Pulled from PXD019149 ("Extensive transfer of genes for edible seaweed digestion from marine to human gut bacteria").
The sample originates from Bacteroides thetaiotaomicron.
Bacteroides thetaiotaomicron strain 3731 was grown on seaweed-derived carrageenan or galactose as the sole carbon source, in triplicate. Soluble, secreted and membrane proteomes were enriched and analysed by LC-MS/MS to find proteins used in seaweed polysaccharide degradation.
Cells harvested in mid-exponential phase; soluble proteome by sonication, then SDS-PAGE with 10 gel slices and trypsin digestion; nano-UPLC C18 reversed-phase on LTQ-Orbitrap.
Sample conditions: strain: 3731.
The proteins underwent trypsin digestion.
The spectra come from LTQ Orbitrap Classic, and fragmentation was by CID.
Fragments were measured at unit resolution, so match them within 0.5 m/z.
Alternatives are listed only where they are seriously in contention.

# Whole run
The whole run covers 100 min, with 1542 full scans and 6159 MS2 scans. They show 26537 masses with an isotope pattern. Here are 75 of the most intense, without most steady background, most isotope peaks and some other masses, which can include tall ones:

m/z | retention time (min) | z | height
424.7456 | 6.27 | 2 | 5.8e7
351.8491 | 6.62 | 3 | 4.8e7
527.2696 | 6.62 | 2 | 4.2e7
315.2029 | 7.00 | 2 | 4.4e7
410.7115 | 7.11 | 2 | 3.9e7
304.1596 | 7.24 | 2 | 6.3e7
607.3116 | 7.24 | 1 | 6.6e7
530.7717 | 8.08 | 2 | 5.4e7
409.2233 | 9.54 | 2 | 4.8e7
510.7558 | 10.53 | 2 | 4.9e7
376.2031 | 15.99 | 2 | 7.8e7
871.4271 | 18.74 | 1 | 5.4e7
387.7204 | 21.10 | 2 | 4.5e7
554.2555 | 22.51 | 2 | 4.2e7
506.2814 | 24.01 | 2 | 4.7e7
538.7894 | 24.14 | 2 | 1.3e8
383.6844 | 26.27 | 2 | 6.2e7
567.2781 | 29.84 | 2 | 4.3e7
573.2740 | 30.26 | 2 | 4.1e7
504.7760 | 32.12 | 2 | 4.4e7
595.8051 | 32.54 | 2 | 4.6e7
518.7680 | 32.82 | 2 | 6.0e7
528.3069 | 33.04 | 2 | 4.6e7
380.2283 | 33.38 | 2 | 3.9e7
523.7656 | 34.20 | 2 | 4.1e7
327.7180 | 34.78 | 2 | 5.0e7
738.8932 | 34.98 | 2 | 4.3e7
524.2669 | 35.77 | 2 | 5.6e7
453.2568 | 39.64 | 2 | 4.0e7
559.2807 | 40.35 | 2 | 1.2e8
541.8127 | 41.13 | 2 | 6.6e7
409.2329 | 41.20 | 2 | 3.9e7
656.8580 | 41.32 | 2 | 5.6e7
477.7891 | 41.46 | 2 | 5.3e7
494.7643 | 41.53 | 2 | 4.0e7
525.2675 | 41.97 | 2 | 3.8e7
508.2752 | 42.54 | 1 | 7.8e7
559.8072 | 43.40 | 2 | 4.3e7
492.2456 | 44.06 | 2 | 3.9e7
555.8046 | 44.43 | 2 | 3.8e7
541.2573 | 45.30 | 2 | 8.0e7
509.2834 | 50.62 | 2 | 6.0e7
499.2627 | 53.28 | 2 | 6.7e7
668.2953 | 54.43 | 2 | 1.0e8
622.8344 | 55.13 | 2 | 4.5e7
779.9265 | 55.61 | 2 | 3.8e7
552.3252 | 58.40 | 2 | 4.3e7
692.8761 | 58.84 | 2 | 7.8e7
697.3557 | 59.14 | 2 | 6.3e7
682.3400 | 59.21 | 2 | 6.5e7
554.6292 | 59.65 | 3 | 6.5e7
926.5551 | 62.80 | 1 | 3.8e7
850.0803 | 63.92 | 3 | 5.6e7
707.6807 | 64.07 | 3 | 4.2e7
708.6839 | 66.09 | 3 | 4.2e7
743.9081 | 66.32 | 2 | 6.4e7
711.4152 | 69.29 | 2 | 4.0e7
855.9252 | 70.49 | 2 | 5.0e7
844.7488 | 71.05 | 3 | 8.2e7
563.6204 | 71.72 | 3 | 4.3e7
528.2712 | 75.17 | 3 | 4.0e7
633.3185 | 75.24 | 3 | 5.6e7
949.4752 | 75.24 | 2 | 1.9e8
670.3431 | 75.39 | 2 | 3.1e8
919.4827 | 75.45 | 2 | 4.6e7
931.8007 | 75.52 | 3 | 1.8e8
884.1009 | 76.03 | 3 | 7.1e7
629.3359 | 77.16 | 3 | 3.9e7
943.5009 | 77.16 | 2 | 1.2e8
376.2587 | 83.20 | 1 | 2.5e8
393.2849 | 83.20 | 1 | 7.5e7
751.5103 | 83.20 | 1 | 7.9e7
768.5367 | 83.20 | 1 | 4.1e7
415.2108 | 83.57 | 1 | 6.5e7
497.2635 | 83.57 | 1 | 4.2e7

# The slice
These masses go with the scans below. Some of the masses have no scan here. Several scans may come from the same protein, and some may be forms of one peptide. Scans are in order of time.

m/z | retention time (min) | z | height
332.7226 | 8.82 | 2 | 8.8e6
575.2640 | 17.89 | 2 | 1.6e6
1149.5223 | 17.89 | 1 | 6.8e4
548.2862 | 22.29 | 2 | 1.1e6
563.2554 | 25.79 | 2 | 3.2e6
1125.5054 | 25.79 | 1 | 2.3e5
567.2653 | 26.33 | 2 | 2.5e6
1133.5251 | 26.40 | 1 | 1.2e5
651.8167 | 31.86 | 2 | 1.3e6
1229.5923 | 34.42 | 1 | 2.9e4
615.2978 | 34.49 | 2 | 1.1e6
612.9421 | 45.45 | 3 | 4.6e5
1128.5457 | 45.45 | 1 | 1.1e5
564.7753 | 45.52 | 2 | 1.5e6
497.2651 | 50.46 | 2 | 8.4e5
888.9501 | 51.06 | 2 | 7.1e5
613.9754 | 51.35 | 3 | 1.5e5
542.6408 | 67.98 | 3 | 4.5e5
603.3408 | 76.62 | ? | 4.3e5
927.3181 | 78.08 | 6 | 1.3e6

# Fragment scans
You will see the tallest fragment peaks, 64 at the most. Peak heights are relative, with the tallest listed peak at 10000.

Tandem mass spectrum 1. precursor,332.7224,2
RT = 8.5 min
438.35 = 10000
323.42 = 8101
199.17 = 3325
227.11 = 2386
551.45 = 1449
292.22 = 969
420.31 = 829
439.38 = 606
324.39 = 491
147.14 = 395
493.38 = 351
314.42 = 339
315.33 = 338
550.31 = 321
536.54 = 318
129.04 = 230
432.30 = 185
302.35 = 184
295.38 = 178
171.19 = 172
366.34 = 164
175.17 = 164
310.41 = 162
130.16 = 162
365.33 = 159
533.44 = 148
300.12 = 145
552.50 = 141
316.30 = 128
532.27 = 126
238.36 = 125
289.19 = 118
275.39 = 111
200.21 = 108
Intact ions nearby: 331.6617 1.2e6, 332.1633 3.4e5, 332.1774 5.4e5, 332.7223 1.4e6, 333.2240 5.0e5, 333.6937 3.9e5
Peak identities: nothing assigned
Best hit: no confident match

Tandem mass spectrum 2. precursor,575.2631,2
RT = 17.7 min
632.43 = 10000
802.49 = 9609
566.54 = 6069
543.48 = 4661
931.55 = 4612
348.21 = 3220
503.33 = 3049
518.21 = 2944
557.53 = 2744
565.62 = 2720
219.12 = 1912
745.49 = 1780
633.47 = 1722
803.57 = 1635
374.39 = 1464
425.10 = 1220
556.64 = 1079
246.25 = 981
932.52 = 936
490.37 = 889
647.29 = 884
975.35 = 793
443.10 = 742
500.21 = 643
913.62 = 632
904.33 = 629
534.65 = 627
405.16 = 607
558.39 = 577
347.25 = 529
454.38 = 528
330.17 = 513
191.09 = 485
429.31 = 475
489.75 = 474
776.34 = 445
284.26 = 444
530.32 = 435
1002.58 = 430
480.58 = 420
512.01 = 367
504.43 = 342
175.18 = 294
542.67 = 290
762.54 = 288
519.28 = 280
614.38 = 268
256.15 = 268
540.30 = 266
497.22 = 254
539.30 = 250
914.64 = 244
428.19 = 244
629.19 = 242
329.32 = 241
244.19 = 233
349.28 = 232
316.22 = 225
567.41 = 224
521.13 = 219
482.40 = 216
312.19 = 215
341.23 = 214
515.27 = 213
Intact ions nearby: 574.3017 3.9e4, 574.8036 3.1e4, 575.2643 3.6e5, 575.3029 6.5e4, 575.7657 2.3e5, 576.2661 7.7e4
Peak identities: y1+ +R 175.18 | y2+ +A 246.25 | y3+ +Q 374.39 | y4+ +E 503.33 | y5+ +E 632.43 | y6+ +I 745.49 | y7+ +G 802.49 | y8+ +E 931.55 | y9+ +A 1002.58 | b2+ +M[Oxidation]A 219.12 | b3+ +E 348.21 | b4+ +G 405.16 | b5+ +I 518.21 | b6+ +E 647.29 | b7+ +E 776.34 | y5-H2O+ 614.38 | b3-H2O+ 330.17 | b5-H2O+ 500.21 | a2+ 191.09 | a5+ 490.37 | parent-H2O++ 566.54 | y4+ isotope 504.43 | b5+ isotope 519.28 | y5+ isotope 633.47 | y7+ isotope 803.57 | y8+ isotope 932.52
Best hit: M[Oxidation]AEGIEEQAR
Estimated probability: 99%
Other possibilities: none found
Protein: RidA family protein (K0H07_26100, A0AAW4ZIJ5)

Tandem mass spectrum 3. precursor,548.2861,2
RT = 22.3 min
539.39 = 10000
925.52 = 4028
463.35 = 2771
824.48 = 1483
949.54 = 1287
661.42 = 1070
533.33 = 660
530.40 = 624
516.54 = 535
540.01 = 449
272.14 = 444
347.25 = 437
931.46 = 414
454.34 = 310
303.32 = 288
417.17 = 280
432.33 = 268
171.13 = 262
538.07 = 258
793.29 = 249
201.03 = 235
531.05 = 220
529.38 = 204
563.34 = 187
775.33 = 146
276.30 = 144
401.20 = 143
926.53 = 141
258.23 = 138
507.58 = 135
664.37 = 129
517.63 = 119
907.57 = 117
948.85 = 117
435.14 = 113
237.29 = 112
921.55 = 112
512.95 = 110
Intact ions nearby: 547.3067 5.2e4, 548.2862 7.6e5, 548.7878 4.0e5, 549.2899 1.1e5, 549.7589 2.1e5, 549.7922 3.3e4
Peak identities: y3+ +GVK 303.32 | y4+ +E 432.33 | y5+ +T 533.33 | y6+ +Q 661.42 | y7+ +Y 824.48 | y8+ +T 925.52 | y8++ 463.35 | b2+ +AV 171.13 | b3+ +T 272.14 | b5+ +YQ 563.34 | b6+ +T 664.37 | b7+ +E 793.29 | b9+ +GV 949.54 | y8-H2O++ 454.34 | b4-H2O+ 417.17 | b9-H2O+ 931.46 | parent-H2O++ 539.39 | y8+ isotope 926.53
Best hit: AVTYQTEGVK
Estimated probability: 99%
Other possibilities: none found
Protein: Endoribonuclease YbeY (ybeY, Q8A2M2)

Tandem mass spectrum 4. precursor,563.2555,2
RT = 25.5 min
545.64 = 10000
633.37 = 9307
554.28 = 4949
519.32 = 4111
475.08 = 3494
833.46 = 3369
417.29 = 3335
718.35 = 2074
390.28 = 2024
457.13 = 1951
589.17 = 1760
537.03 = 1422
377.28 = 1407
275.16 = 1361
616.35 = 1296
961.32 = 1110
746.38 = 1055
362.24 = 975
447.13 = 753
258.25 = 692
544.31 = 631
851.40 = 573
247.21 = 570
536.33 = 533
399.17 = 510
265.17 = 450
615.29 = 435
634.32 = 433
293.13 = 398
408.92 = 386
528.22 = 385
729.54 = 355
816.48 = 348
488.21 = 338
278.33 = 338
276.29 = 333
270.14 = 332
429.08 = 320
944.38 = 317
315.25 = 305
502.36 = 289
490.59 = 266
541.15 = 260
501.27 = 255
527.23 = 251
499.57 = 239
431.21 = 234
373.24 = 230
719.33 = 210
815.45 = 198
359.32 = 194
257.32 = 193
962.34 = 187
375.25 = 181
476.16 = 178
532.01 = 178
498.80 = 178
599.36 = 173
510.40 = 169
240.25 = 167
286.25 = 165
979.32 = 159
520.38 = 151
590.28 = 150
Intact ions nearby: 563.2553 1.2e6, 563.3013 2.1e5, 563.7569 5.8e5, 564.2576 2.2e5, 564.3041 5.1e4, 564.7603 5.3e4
Peak identities: y3+ +DQK 390.28 | y4+ +E 519.32 | y5+ +N 633.37 | y6+ +L 746.38 | y7+ +S 833.46 | y7++ 417.29 | b2+ +EY 293.13 | b7+ 851.40 | y2-NH3+ 258.25 | y3-NH3+ 373.24 | y4-H2O+ 501.27 | y4-NH3+ 502.36 | y5-H2O+ 615.29 | y5-NH3+ 616.35 | y7-H2O+ 815.45 | y7-NH3+ 816.48 | b3-H2O+ 362.24 | b5-H2O+ 589.17 | b6-H2O+ 718.35 | b8-H2O+ 961.32 | a2+ 265.17 | b2-H2O+ or y2+ 275.16 | parent-H2O++ 554.28 | y4+ isotope 520.38 | y5+ isotope 634.32
Best hit: EYSLNEDQK
Estimated probability: 99%
Other possibilities: none found
Protein: DUF4890 domain-containing protein (BatF92_02670, A0A679HEQ4)

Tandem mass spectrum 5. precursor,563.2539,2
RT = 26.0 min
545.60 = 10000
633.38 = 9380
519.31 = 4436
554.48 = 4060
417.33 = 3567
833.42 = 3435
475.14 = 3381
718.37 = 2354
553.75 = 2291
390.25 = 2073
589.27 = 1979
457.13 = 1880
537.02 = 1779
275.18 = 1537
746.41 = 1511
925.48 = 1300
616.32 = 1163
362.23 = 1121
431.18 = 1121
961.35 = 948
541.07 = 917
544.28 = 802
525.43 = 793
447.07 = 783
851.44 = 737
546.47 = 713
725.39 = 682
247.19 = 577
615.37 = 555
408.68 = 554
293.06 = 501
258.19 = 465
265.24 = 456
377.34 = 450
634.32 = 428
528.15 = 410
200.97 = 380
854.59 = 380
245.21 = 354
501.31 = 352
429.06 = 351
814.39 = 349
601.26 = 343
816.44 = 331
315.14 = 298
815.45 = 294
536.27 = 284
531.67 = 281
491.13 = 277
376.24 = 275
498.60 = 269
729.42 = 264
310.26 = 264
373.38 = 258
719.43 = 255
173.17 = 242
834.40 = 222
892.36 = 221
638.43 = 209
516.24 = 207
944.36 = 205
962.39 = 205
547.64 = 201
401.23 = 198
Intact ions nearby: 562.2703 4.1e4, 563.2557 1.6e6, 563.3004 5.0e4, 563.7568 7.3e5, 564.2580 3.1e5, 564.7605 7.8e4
The same precursor as scan 4. The peaks in common include that scan's b2+, b7+, y3+, y4+, y5+, y6+, y7+ and y7++.
Peak identities: y3+ +DQK 390.25 | y4+ +E 519.31 | y5+ +N 633.38 | y6+ +L 746.41 | y7+ +S 833.42 | y7++ 417.33 | b2+ +EY 293.06 | b7+ 851.44 | y2-NH3+ 258.19 | y4-H2O+ 501.31 | y5-H2O+ 615.37 | y5-NH3+ 616.32 | y6-NH3+ 729.42 | y7-NH3+ 816.44 | b3-H2O+ 362.23 | b5-H2O+ 589.27 | b6-H2O+ 718.37 | b8-H2O+ 961.35 | a2+ 265.24 | y2+ or b2-H2O+ 275.18 | parent-H2O++ 554.48 | y5+ isotope 634.32
Best hit: EYSLNEDQK
Estimated probability: 99%
Other possibilities: none found
Protein: DUF4890 domain-containing protein (BatF92_02670, A0A679HEQ4)

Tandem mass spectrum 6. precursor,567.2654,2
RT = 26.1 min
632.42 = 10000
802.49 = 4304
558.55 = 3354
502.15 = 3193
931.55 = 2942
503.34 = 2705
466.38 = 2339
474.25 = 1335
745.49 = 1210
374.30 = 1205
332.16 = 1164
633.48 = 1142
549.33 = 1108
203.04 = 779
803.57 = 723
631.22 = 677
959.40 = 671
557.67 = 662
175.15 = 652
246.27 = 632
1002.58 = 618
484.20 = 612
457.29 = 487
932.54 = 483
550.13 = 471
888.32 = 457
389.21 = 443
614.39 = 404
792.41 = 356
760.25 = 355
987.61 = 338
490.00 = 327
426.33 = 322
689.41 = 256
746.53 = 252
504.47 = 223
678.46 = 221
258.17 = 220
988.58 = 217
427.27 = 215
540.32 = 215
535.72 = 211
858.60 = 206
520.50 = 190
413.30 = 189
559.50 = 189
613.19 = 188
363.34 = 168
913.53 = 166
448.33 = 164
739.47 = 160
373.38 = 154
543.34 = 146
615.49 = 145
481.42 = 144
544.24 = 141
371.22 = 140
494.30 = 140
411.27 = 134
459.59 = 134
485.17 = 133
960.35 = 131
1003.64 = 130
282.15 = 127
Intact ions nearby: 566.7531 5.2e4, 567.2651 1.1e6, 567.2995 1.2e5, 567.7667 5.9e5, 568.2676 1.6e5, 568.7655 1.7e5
Compared with scan 2, the neutral mass is about 16.00 Da lighter. Shared peaks include scan 2's y2+, y3+, y4+, y5+, y6+, y7+, y8+ and y9+. Moved by the same mass: that scan's b2+ to 203.04, b3+ to 332.16, b4+ to 389.21, b6+ to 631.22, b7+ to 760.25.
Peak identities: y2+ +AR 246.27 | y3+ +Q 374.30 | y4+ +E 503.34 | y5+ +E 632.42 | y6+ +I 745.49 | y7+ +G 802.49 | y8+ +E 931.55 | y8++ 466.38 | y9+ +A 1002.58 | b2+ +MA 203.04 | b3+ +E 332.16 | b4+ +G 389.21 | b6+ +IE 631.22 | b7+ +E 760.25 | b8+ +Q 888.32 | b9+ +A 959.40 | y5-H2O+ 614.39 | a5+ 474.25 | y9++ or b5+ 502.15 | parent-H2O++ 558.55 | y4+ isotope 504.47 | y5-H2O+ isotope 615.49 | y5+ isotope 633.48 | y6+ isotope 746.53 | y7+ isotope 803.57 | y8+ isotope 932.54 | b9+ isotope 960.35 | y9+ isotope 1003.64
Best hit: MAEGIEEQAR
Estimated probability: 99%
Other possibilities: none found
Protein: RidA family protein (K0H07_26100, A0AAW4ZIJ5)

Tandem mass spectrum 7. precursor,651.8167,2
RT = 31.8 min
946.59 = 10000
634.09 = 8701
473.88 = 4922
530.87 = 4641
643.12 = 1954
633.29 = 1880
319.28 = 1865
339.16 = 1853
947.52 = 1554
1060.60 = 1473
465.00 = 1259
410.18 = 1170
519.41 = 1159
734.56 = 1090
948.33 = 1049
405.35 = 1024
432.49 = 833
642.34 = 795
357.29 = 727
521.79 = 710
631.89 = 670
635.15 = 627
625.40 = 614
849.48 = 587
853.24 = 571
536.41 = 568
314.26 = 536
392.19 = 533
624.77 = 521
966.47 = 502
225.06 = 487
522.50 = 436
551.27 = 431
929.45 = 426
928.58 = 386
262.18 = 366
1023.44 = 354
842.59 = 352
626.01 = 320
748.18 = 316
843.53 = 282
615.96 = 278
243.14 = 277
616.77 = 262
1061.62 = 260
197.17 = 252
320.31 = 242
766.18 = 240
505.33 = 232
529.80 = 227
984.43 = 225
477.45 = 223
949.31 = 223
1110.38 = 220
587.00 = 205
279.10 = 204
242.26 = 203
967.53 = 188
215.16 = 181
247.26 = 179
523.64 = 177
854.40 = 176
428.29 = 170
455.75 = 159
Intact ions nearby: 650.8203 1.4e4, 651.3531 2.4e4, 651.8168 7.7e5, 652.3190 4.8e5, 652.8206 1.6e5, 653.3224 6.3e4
Peak identities: y2+ +SR 262.18 | y3+ +G 319.28 | y4+ +L 432.49 | y5+ +S 519.41 | y6+ +N 633.29 | y7+ +T 734.56 | y8+ +D 849.48 | y9+ +P 946.59 | y9++ 473.88 | y10+ +N 1060.60 | y10++ 530.87 | b2+ +EL 243.14 | b3+ +N 357.29 | b9+ 984.43 | y9-H2O+ 928.58 | y9-NH3+ 929.45 | y9-H2O++ 465.00 | b3-H2O+ 339.16 | b5-H2O+ 551.27 | b9-H2O+ 966.47 | a2+ 215.16 | parent-H2O++ 643.12 | y9+ isotope 947.52 | y10+ isotope 1061.62
Best hit: ELNPDTNSLGSR
Estimated probability: 99%
Other possibilities: none found
Protein: Uncharacterized protein (DW011_05545, A0A0P0ES49)

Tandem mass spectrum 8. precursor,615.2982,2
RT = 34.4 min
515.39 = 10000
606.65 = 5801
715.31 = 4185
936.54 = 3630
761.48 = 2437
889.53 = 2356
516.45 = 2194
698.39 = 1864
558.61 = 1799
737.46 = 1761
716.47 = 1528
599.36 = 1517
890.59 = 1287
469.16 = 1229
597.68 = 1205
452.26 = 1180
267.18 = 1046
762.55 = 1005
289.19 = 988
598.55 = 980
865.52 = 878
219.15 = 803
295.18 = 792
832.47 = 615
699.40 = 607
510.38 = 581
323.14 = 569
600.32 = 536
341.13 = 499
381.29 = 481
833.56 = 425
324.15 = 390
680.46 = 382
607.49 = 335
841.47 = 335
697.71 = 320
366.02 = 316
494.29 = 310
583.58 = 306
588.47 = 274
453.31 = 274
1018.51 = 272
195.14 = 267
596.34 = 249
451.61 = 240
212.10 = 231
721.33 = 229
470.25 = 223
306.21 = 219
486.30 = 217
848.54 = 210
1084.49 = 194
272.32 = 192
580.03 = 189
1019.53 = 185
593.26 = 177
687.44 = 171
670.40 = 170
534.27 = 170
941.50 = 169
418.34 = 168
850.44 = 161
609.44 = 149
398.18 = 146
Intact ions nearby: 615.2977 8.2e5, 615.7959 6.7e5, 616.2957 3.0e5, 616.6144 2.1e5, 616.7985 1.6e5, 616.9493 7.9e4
Peak identities: y2+ +NR 289.19 | y4+ +PE 515.39 | y6+ +FV 761.48 | y7+ +A 832.47 | y8+ +G 889.53 | y9+ +E 1018.51 | y10++ +P 558.61 | b2+ +NP 212.10 | b3+ +E 341.13 | b5+ +GA 469.16 | b7+ +FV 715.31 | b9+ +PE 941.50 | y5-H2O+ 596.34 | b2-NH3+ 195.14 | b3-H2O+ 323.14 | b5-NH3+ 452.26 | b6-NH3+ 599.36 | b7-NH3+ 698.39 | parent-H2O++ 606.65 | b5-NH3+ isotope 453.31 | b5+ isotope 470.25 | y4+ isotope 516.45 | b6-NH3+ isotope 600.32 | b7-NH3+ isotope 699.40 | b7+ isotope 716.47 | y6+ isotope 762.55 | y7+ isotope 833.56 | y8+ isotope 890.59 | y9+ isotope 1019.53
Best hit: NPEGAFVPENR
Estimated probability: 99%
Other possibilities: none found
Protein: YkgB family protein (KQP59_10945, A0AA46UF61)

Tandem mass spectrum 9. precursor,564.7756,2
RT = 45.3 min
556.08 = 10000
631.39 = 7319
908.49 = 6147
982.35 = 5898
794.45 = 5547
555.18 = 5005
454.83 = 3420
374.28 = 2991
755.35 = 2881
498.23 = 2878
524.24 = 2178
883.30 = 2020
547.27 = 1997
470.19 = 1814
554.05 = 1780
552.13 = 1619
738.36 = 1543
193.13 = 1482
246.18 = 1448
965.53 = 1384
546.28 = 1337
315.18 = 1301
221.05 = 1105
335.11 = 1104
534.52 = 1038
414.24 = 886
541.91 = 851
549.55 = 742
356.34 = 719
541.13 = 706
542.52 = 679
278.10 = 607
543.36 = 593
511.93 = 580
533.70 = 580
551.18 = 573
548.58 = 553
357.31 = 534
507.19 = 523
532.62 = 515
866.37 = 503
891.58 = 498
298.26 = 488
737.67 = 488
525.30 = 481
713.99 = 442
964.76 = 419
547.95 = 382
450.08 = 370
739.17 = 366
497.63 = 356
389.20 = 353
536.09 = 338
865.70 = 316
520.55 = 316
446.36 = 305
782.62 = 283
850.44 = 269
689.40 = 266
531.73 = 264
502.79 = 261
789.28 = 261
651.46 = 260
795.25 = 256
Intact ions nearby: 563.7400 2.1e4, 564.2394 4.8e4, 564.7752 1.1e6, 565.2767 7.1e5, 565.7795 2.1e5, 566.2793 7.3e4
Peak identities: y2+ +VK 246.18 | y3+ +Q 374.28 | y5+ +AW 631.39 | y6+ +Y 794.45 | y7+ +N 908.49 | y7++ 454.83 | b2+ +GY 221.05 | b3+ +N 335.11 | b4+ +Y 498.23 | b6+ +AW 755.35 | b7+ +Q 883.30 | b8+ +V 982.35 | y3-H2O+ 356.34 | b5-H2O+ 551.18 | b6-NH3+ 738.36 | b7-NH3+ 866.37 | b8-NH3+ 965.53 | a2+ 193.13 | a4+ 470.19 | parent-H2O++ 556.08 | b6-NH3+ isotope 739.17
Best hit: GYNYAWQVK
Estimated probability: 99%
Other possibilities: none found
Protein: 4Fe-4S binding protein (boxA, A0A0P0EVZ7)

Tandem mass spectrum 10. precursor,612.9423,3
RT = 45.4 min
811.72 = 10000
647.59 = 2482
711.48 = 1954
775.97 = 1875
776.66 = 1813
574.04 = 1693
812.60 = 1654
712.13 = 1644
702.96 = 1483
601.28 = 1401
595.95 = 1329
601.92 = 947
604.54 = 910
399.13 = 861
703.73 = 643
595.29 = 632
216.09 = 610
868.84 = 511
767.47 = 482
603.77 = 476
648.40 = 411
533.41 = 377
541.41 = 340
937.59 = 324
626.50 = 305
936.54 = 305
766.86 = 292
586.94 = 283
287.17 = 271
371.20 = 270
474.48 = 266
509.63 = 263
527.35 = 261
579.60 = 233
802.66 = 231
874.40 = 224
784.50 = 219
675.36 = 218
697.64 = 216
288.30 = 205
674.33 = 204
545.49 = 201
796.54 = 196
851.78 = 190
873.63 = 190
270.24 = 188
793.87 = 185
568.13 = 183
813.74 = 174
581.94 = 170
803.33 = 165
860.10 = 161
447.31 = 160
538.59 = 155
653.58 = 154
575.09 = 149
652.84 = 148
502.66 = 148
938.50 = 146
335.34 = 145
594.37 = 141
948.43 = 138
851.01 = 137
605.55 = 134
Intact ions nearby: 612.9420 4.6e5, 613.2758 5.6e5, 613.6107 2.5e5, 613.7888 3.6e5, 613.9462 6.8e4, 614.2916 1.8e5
Peak identities: y6+ 784.50 | y9++ +AAY 545.49 | y10++ +G 574.04 | y11++ +F 647.59 | y12++ +Q 711.48 | y13++ +E 775.97 | y14++ +A 811.72 | b2+ +TN 216.09 | b3+ +A 287.17 | b4-NH3+ 399.13 | b6-NH3+ 674.33
Best hit: TNAEQFGAAYDDELHR
Estimated probability: 99%
Other possibilities: none found
Protein: Endoribonuclease YbeY (ybeY, Q8A2M2)

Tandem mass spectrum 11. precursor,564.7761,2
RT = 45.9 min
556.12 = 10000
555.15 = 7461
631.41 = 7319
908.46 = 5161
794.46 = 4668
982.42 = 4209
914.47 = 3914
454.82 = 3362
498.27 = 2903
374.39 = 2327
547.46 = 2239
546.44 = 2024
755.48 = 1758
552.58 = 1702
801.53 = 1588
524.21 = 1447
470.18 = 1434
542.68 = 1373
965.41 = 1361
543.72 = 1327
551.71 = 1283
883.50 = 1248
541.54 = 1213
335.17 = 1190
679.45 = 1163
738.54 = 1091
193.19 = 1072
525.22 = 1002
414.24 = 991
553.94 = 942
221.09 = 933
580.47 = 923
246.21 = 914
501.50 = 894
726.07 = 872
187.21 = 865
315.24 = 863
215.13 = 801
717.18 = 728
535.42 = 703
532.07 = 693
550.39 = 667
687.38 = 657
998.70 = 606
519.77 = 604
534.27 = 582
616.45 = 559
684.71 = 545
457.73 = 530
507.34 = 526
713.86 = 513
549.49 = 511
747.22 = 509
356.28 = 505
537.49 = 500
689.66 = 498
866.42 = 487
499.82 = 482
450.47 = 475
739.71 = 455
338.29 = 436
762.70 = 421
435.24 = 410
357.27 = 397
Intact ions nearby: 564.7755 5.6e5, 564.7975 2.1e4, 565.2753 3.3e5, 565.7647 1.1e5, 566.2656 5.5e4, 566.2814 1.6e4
Same precursor as scan 9. Shared peaks include scan 9's b7+, b8+, y2+, y3+, y5+, y6+, y7+ and y7++.
Peak identities: y2+ +VK 246.21 | y3+ +Q 374.39 | y5+ +AW 631.41 | y6+ +Y 794.46 | y7+ +N 908.46 | y7++ 454.82 | b2+ +GY 221.09 | b3+ +N 335.17 | b4+ +Y 498.27 | b6+ +AW 755.48 | b7+ +Q 883.50 | b8+ +V 982.42 | y3-H2O+ 356.28 | b7-NH3+ 866.42 | b8-NH3+ 965.41 | a2+ 193.19 | parent-H2O++ 556.12
Best hit: GYNYAWQVK
Estimated probability: 99%
Other possibilities: none found
Protein: 4Fe-4S binding protein (boxA, A0A0P0EVZ7)

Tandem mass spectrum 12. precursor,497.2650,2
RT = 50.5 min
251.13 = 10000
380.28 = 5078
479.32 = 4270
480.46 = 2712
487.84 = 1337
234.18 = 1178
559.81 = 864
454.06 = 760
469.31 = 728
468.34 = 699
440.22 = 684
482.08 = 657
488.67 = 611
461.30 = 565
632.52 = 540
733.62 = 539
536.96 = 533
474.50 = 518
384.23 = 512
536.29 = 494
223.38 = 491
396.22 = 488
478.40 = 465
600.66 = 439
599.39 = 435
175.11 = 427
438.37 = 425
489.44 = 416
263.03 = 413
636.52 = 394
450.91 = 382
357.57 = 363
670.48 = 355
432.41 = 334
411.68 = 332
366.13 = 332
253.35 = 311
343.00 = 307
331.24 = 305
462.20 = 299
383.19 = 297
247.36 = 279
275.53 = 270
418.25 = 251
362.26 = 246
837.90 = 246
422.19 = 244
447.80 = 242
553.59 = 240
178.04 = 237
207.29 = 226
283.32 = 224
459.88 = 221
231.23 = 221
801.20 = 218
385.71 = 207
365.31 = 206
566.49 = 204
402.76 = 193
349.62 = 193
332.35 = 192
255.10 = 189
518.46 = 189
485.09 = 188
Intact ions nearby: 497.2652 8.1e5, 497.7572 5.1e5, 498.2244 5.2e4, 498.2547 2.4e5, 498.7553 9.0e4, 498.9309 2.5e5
Peak identities: nothing assigned
Best hit: unidentified

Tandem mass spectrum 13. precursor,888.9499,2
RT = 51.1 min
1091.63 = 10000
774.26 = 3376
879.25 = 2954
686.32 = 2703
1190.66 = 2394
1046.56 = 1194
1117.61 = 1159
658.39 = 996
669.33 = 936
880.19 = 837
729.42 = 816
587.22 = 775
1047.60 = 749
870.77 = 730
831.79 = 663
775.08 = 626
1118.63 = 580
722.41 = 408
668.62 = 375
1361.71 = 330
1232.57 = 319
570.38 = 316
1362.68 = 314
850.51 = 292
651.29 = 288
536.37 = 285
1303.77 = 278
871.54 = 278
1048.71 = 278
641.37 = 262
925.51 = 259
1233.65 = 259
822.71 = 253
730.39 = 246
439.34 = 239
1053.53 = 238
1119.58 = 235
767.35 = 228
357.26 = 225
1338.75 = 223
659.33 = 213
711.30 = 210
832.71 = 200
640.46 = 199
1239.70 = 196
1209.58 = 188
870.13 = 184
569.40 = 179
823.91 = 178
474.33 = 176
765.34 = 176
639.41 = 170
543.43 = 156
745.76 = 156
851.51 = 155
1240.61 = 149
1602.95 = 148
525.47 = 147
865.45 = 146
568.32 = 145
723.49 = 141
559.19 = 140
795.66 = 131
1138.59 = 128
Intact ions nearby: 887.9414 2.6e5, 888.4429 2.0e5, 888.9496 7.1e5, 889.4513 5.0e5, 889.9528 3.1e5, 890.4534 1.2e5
Peak identities: y3+ +TYR 439.34 | y4+ +E 568.32 | y5+ +A 639.41 | y6+ +Q 767.35 | y9+ +PVQ 1091.63 | y10+ +V 1190.66 | y11+ +I 1303.77 | y13++ +NE 774.26 | b5+ 587.22 | b6+ +V 686.32 | b10+ 1138.59 | b12+ +AE 1338.75 | b5-NH3+ 570.38 | b6-NH3+ 669.33 | a6+ 658.39
Best hit: MVNEIVPVQQAETYR
Estimated probability: 99%
Other possibilities: none found
Protein: Uncharacterized protein (DW011_05545, A0A0P0ES49)

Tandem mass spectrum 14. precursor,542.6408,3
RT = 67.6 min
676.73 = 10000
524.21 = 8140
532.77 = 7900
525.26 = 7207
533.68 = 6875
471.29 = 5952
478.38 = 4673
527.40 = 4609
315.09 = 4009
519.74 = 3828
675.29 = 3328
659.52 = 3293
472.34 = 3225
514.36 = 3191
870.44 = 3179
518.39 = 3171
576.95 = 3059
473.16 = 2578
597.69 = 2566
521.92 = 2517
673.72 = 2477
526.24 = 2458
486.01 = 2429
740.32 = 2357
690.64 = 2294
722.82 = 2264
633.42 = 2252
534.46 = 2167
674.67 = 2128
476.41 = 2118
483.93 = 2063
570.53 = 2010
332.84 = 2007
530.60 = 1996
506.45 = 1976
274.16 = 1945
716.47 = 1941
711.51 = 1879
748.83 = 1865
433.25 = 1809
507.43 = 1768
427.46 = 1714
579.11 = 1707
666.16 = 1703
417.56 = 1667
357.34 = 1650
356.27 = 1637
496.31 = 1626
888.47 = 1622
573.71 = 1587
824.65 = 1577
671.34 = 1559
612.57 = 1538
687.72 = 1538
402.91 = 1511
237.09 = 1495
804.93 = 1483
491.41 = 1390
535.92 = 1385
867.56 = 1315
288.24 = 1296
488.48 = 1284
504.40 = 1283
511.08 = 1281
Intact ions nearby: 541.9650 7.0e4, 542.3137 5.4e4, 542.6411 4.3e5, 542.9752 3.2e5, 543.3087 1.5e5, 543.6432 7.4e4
Peak identities: nothing assigned
Best hit: no confident match

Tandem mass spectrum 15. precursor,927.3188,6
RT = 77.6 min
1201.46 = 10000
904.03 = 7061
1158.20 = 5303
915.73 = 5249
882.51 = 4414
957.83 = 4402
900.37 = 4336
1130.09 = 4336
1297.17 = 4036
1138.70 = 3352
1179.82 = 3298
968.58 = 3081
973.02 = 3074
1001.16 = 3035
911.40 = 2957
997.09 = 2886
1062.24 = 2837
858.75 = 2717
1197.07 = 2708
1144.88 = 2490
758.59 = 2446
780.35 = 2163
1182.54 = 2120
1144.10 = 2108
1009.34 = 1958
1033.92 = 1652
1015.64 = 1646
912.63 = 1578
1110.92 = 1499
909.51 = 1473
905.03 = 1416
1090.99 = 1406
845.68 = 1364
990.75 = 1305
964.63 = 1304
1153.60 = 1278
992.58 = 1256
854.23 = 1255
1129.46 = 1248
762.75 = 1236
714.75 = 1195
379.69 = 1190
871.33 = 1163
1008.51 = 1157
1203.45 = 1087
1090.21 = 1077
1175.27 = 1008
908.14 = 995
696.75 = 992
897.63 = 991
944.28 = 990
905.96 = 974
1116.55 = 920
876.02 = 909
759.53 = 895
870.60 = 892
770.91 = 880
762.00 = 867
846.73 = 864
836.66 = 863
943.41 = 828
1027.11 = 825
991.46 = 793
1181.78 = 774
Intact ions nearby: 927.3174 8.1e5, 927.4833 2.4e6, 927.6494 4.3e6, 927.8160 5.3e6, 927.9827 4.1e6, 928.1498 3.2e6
Peak identities: nothing assigned
Best hit: not identified

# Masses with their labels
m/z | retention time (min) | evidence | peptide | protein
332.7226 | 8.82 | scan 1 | unlabelled | -
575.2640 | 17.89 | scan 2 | M[Oxidation]AEGIEEQAR | RidA family protein (A0AAW4ZIJ5)
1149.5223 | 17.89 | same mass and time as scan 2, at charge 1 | M[Oxidation]AEGIEEQAR | RidA family protein (A0AAW4ZIJ5)
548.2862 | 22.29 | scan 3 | AVTYQTEGVK | ybeY
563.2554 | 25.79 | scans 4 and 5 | EYSLNEDQK | DUF4890 domain-containing protein (A0A679HEQ4)
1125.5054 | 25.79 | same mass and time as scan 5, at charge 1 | EYSLNEDQK | DUF4890 domain-containing protein (A0A679HEQ4)
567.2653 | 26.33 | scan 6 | MAEGIEEQAR | RidA family protein (A0AAW4ZIJ5)
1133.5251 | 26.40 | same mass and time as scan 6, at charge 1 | MAEGIEEQAR | RidA family protein (A0AAW4ZIJ5)
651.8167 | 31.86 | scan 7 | ELNPDTNSLGSR | Uncharacterized protein (A0A0P0ES49)
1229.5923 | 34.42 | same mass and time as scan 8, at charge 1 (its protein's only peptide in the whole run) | NPEGAFVPENR | YkgB family protein (A0AA46UF61) (rests on one peptide)
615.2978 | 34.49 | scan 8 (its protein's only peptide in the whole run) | NPEGAFVPENR | YkgB family protein (A0AA46UF61) (rests on one peptide)
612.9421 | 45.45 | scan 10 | TNAEQFGAAYDDELHR | ybeY
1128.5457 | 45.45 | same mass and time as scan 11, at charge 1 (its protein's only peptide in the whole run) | GYNYAWQVK | boxA (rests on one peptide)
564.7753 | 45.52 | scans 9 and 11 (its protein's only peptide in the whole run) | GYNYAWQVK | boxA (rests on one peptide)
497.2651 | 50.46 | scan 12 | unlabelled | -
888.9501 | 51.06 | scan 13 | MVNEIVPVQQAETYR | Uncharacterized protein (A0A0P0ES49)
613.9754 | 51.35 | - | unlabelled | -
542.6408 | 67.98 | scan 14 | unlabelled | -
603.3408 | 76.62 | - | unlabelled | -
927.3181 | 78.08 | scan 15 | unlabelled | -

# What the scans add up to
- Scans 3 and 10: 2 peptides of Endoribonuclease YbeY (ybeY, Q8A2M2). These scans cover residues 2-11 and 88-103 of its 137 residues.
- Scans 7 and 13: 2 peptides of Uncharacterized protein (DW011_05545, A0A0P0ES49). These scans cover residues 25-39 and 52-63 of its 64 residues.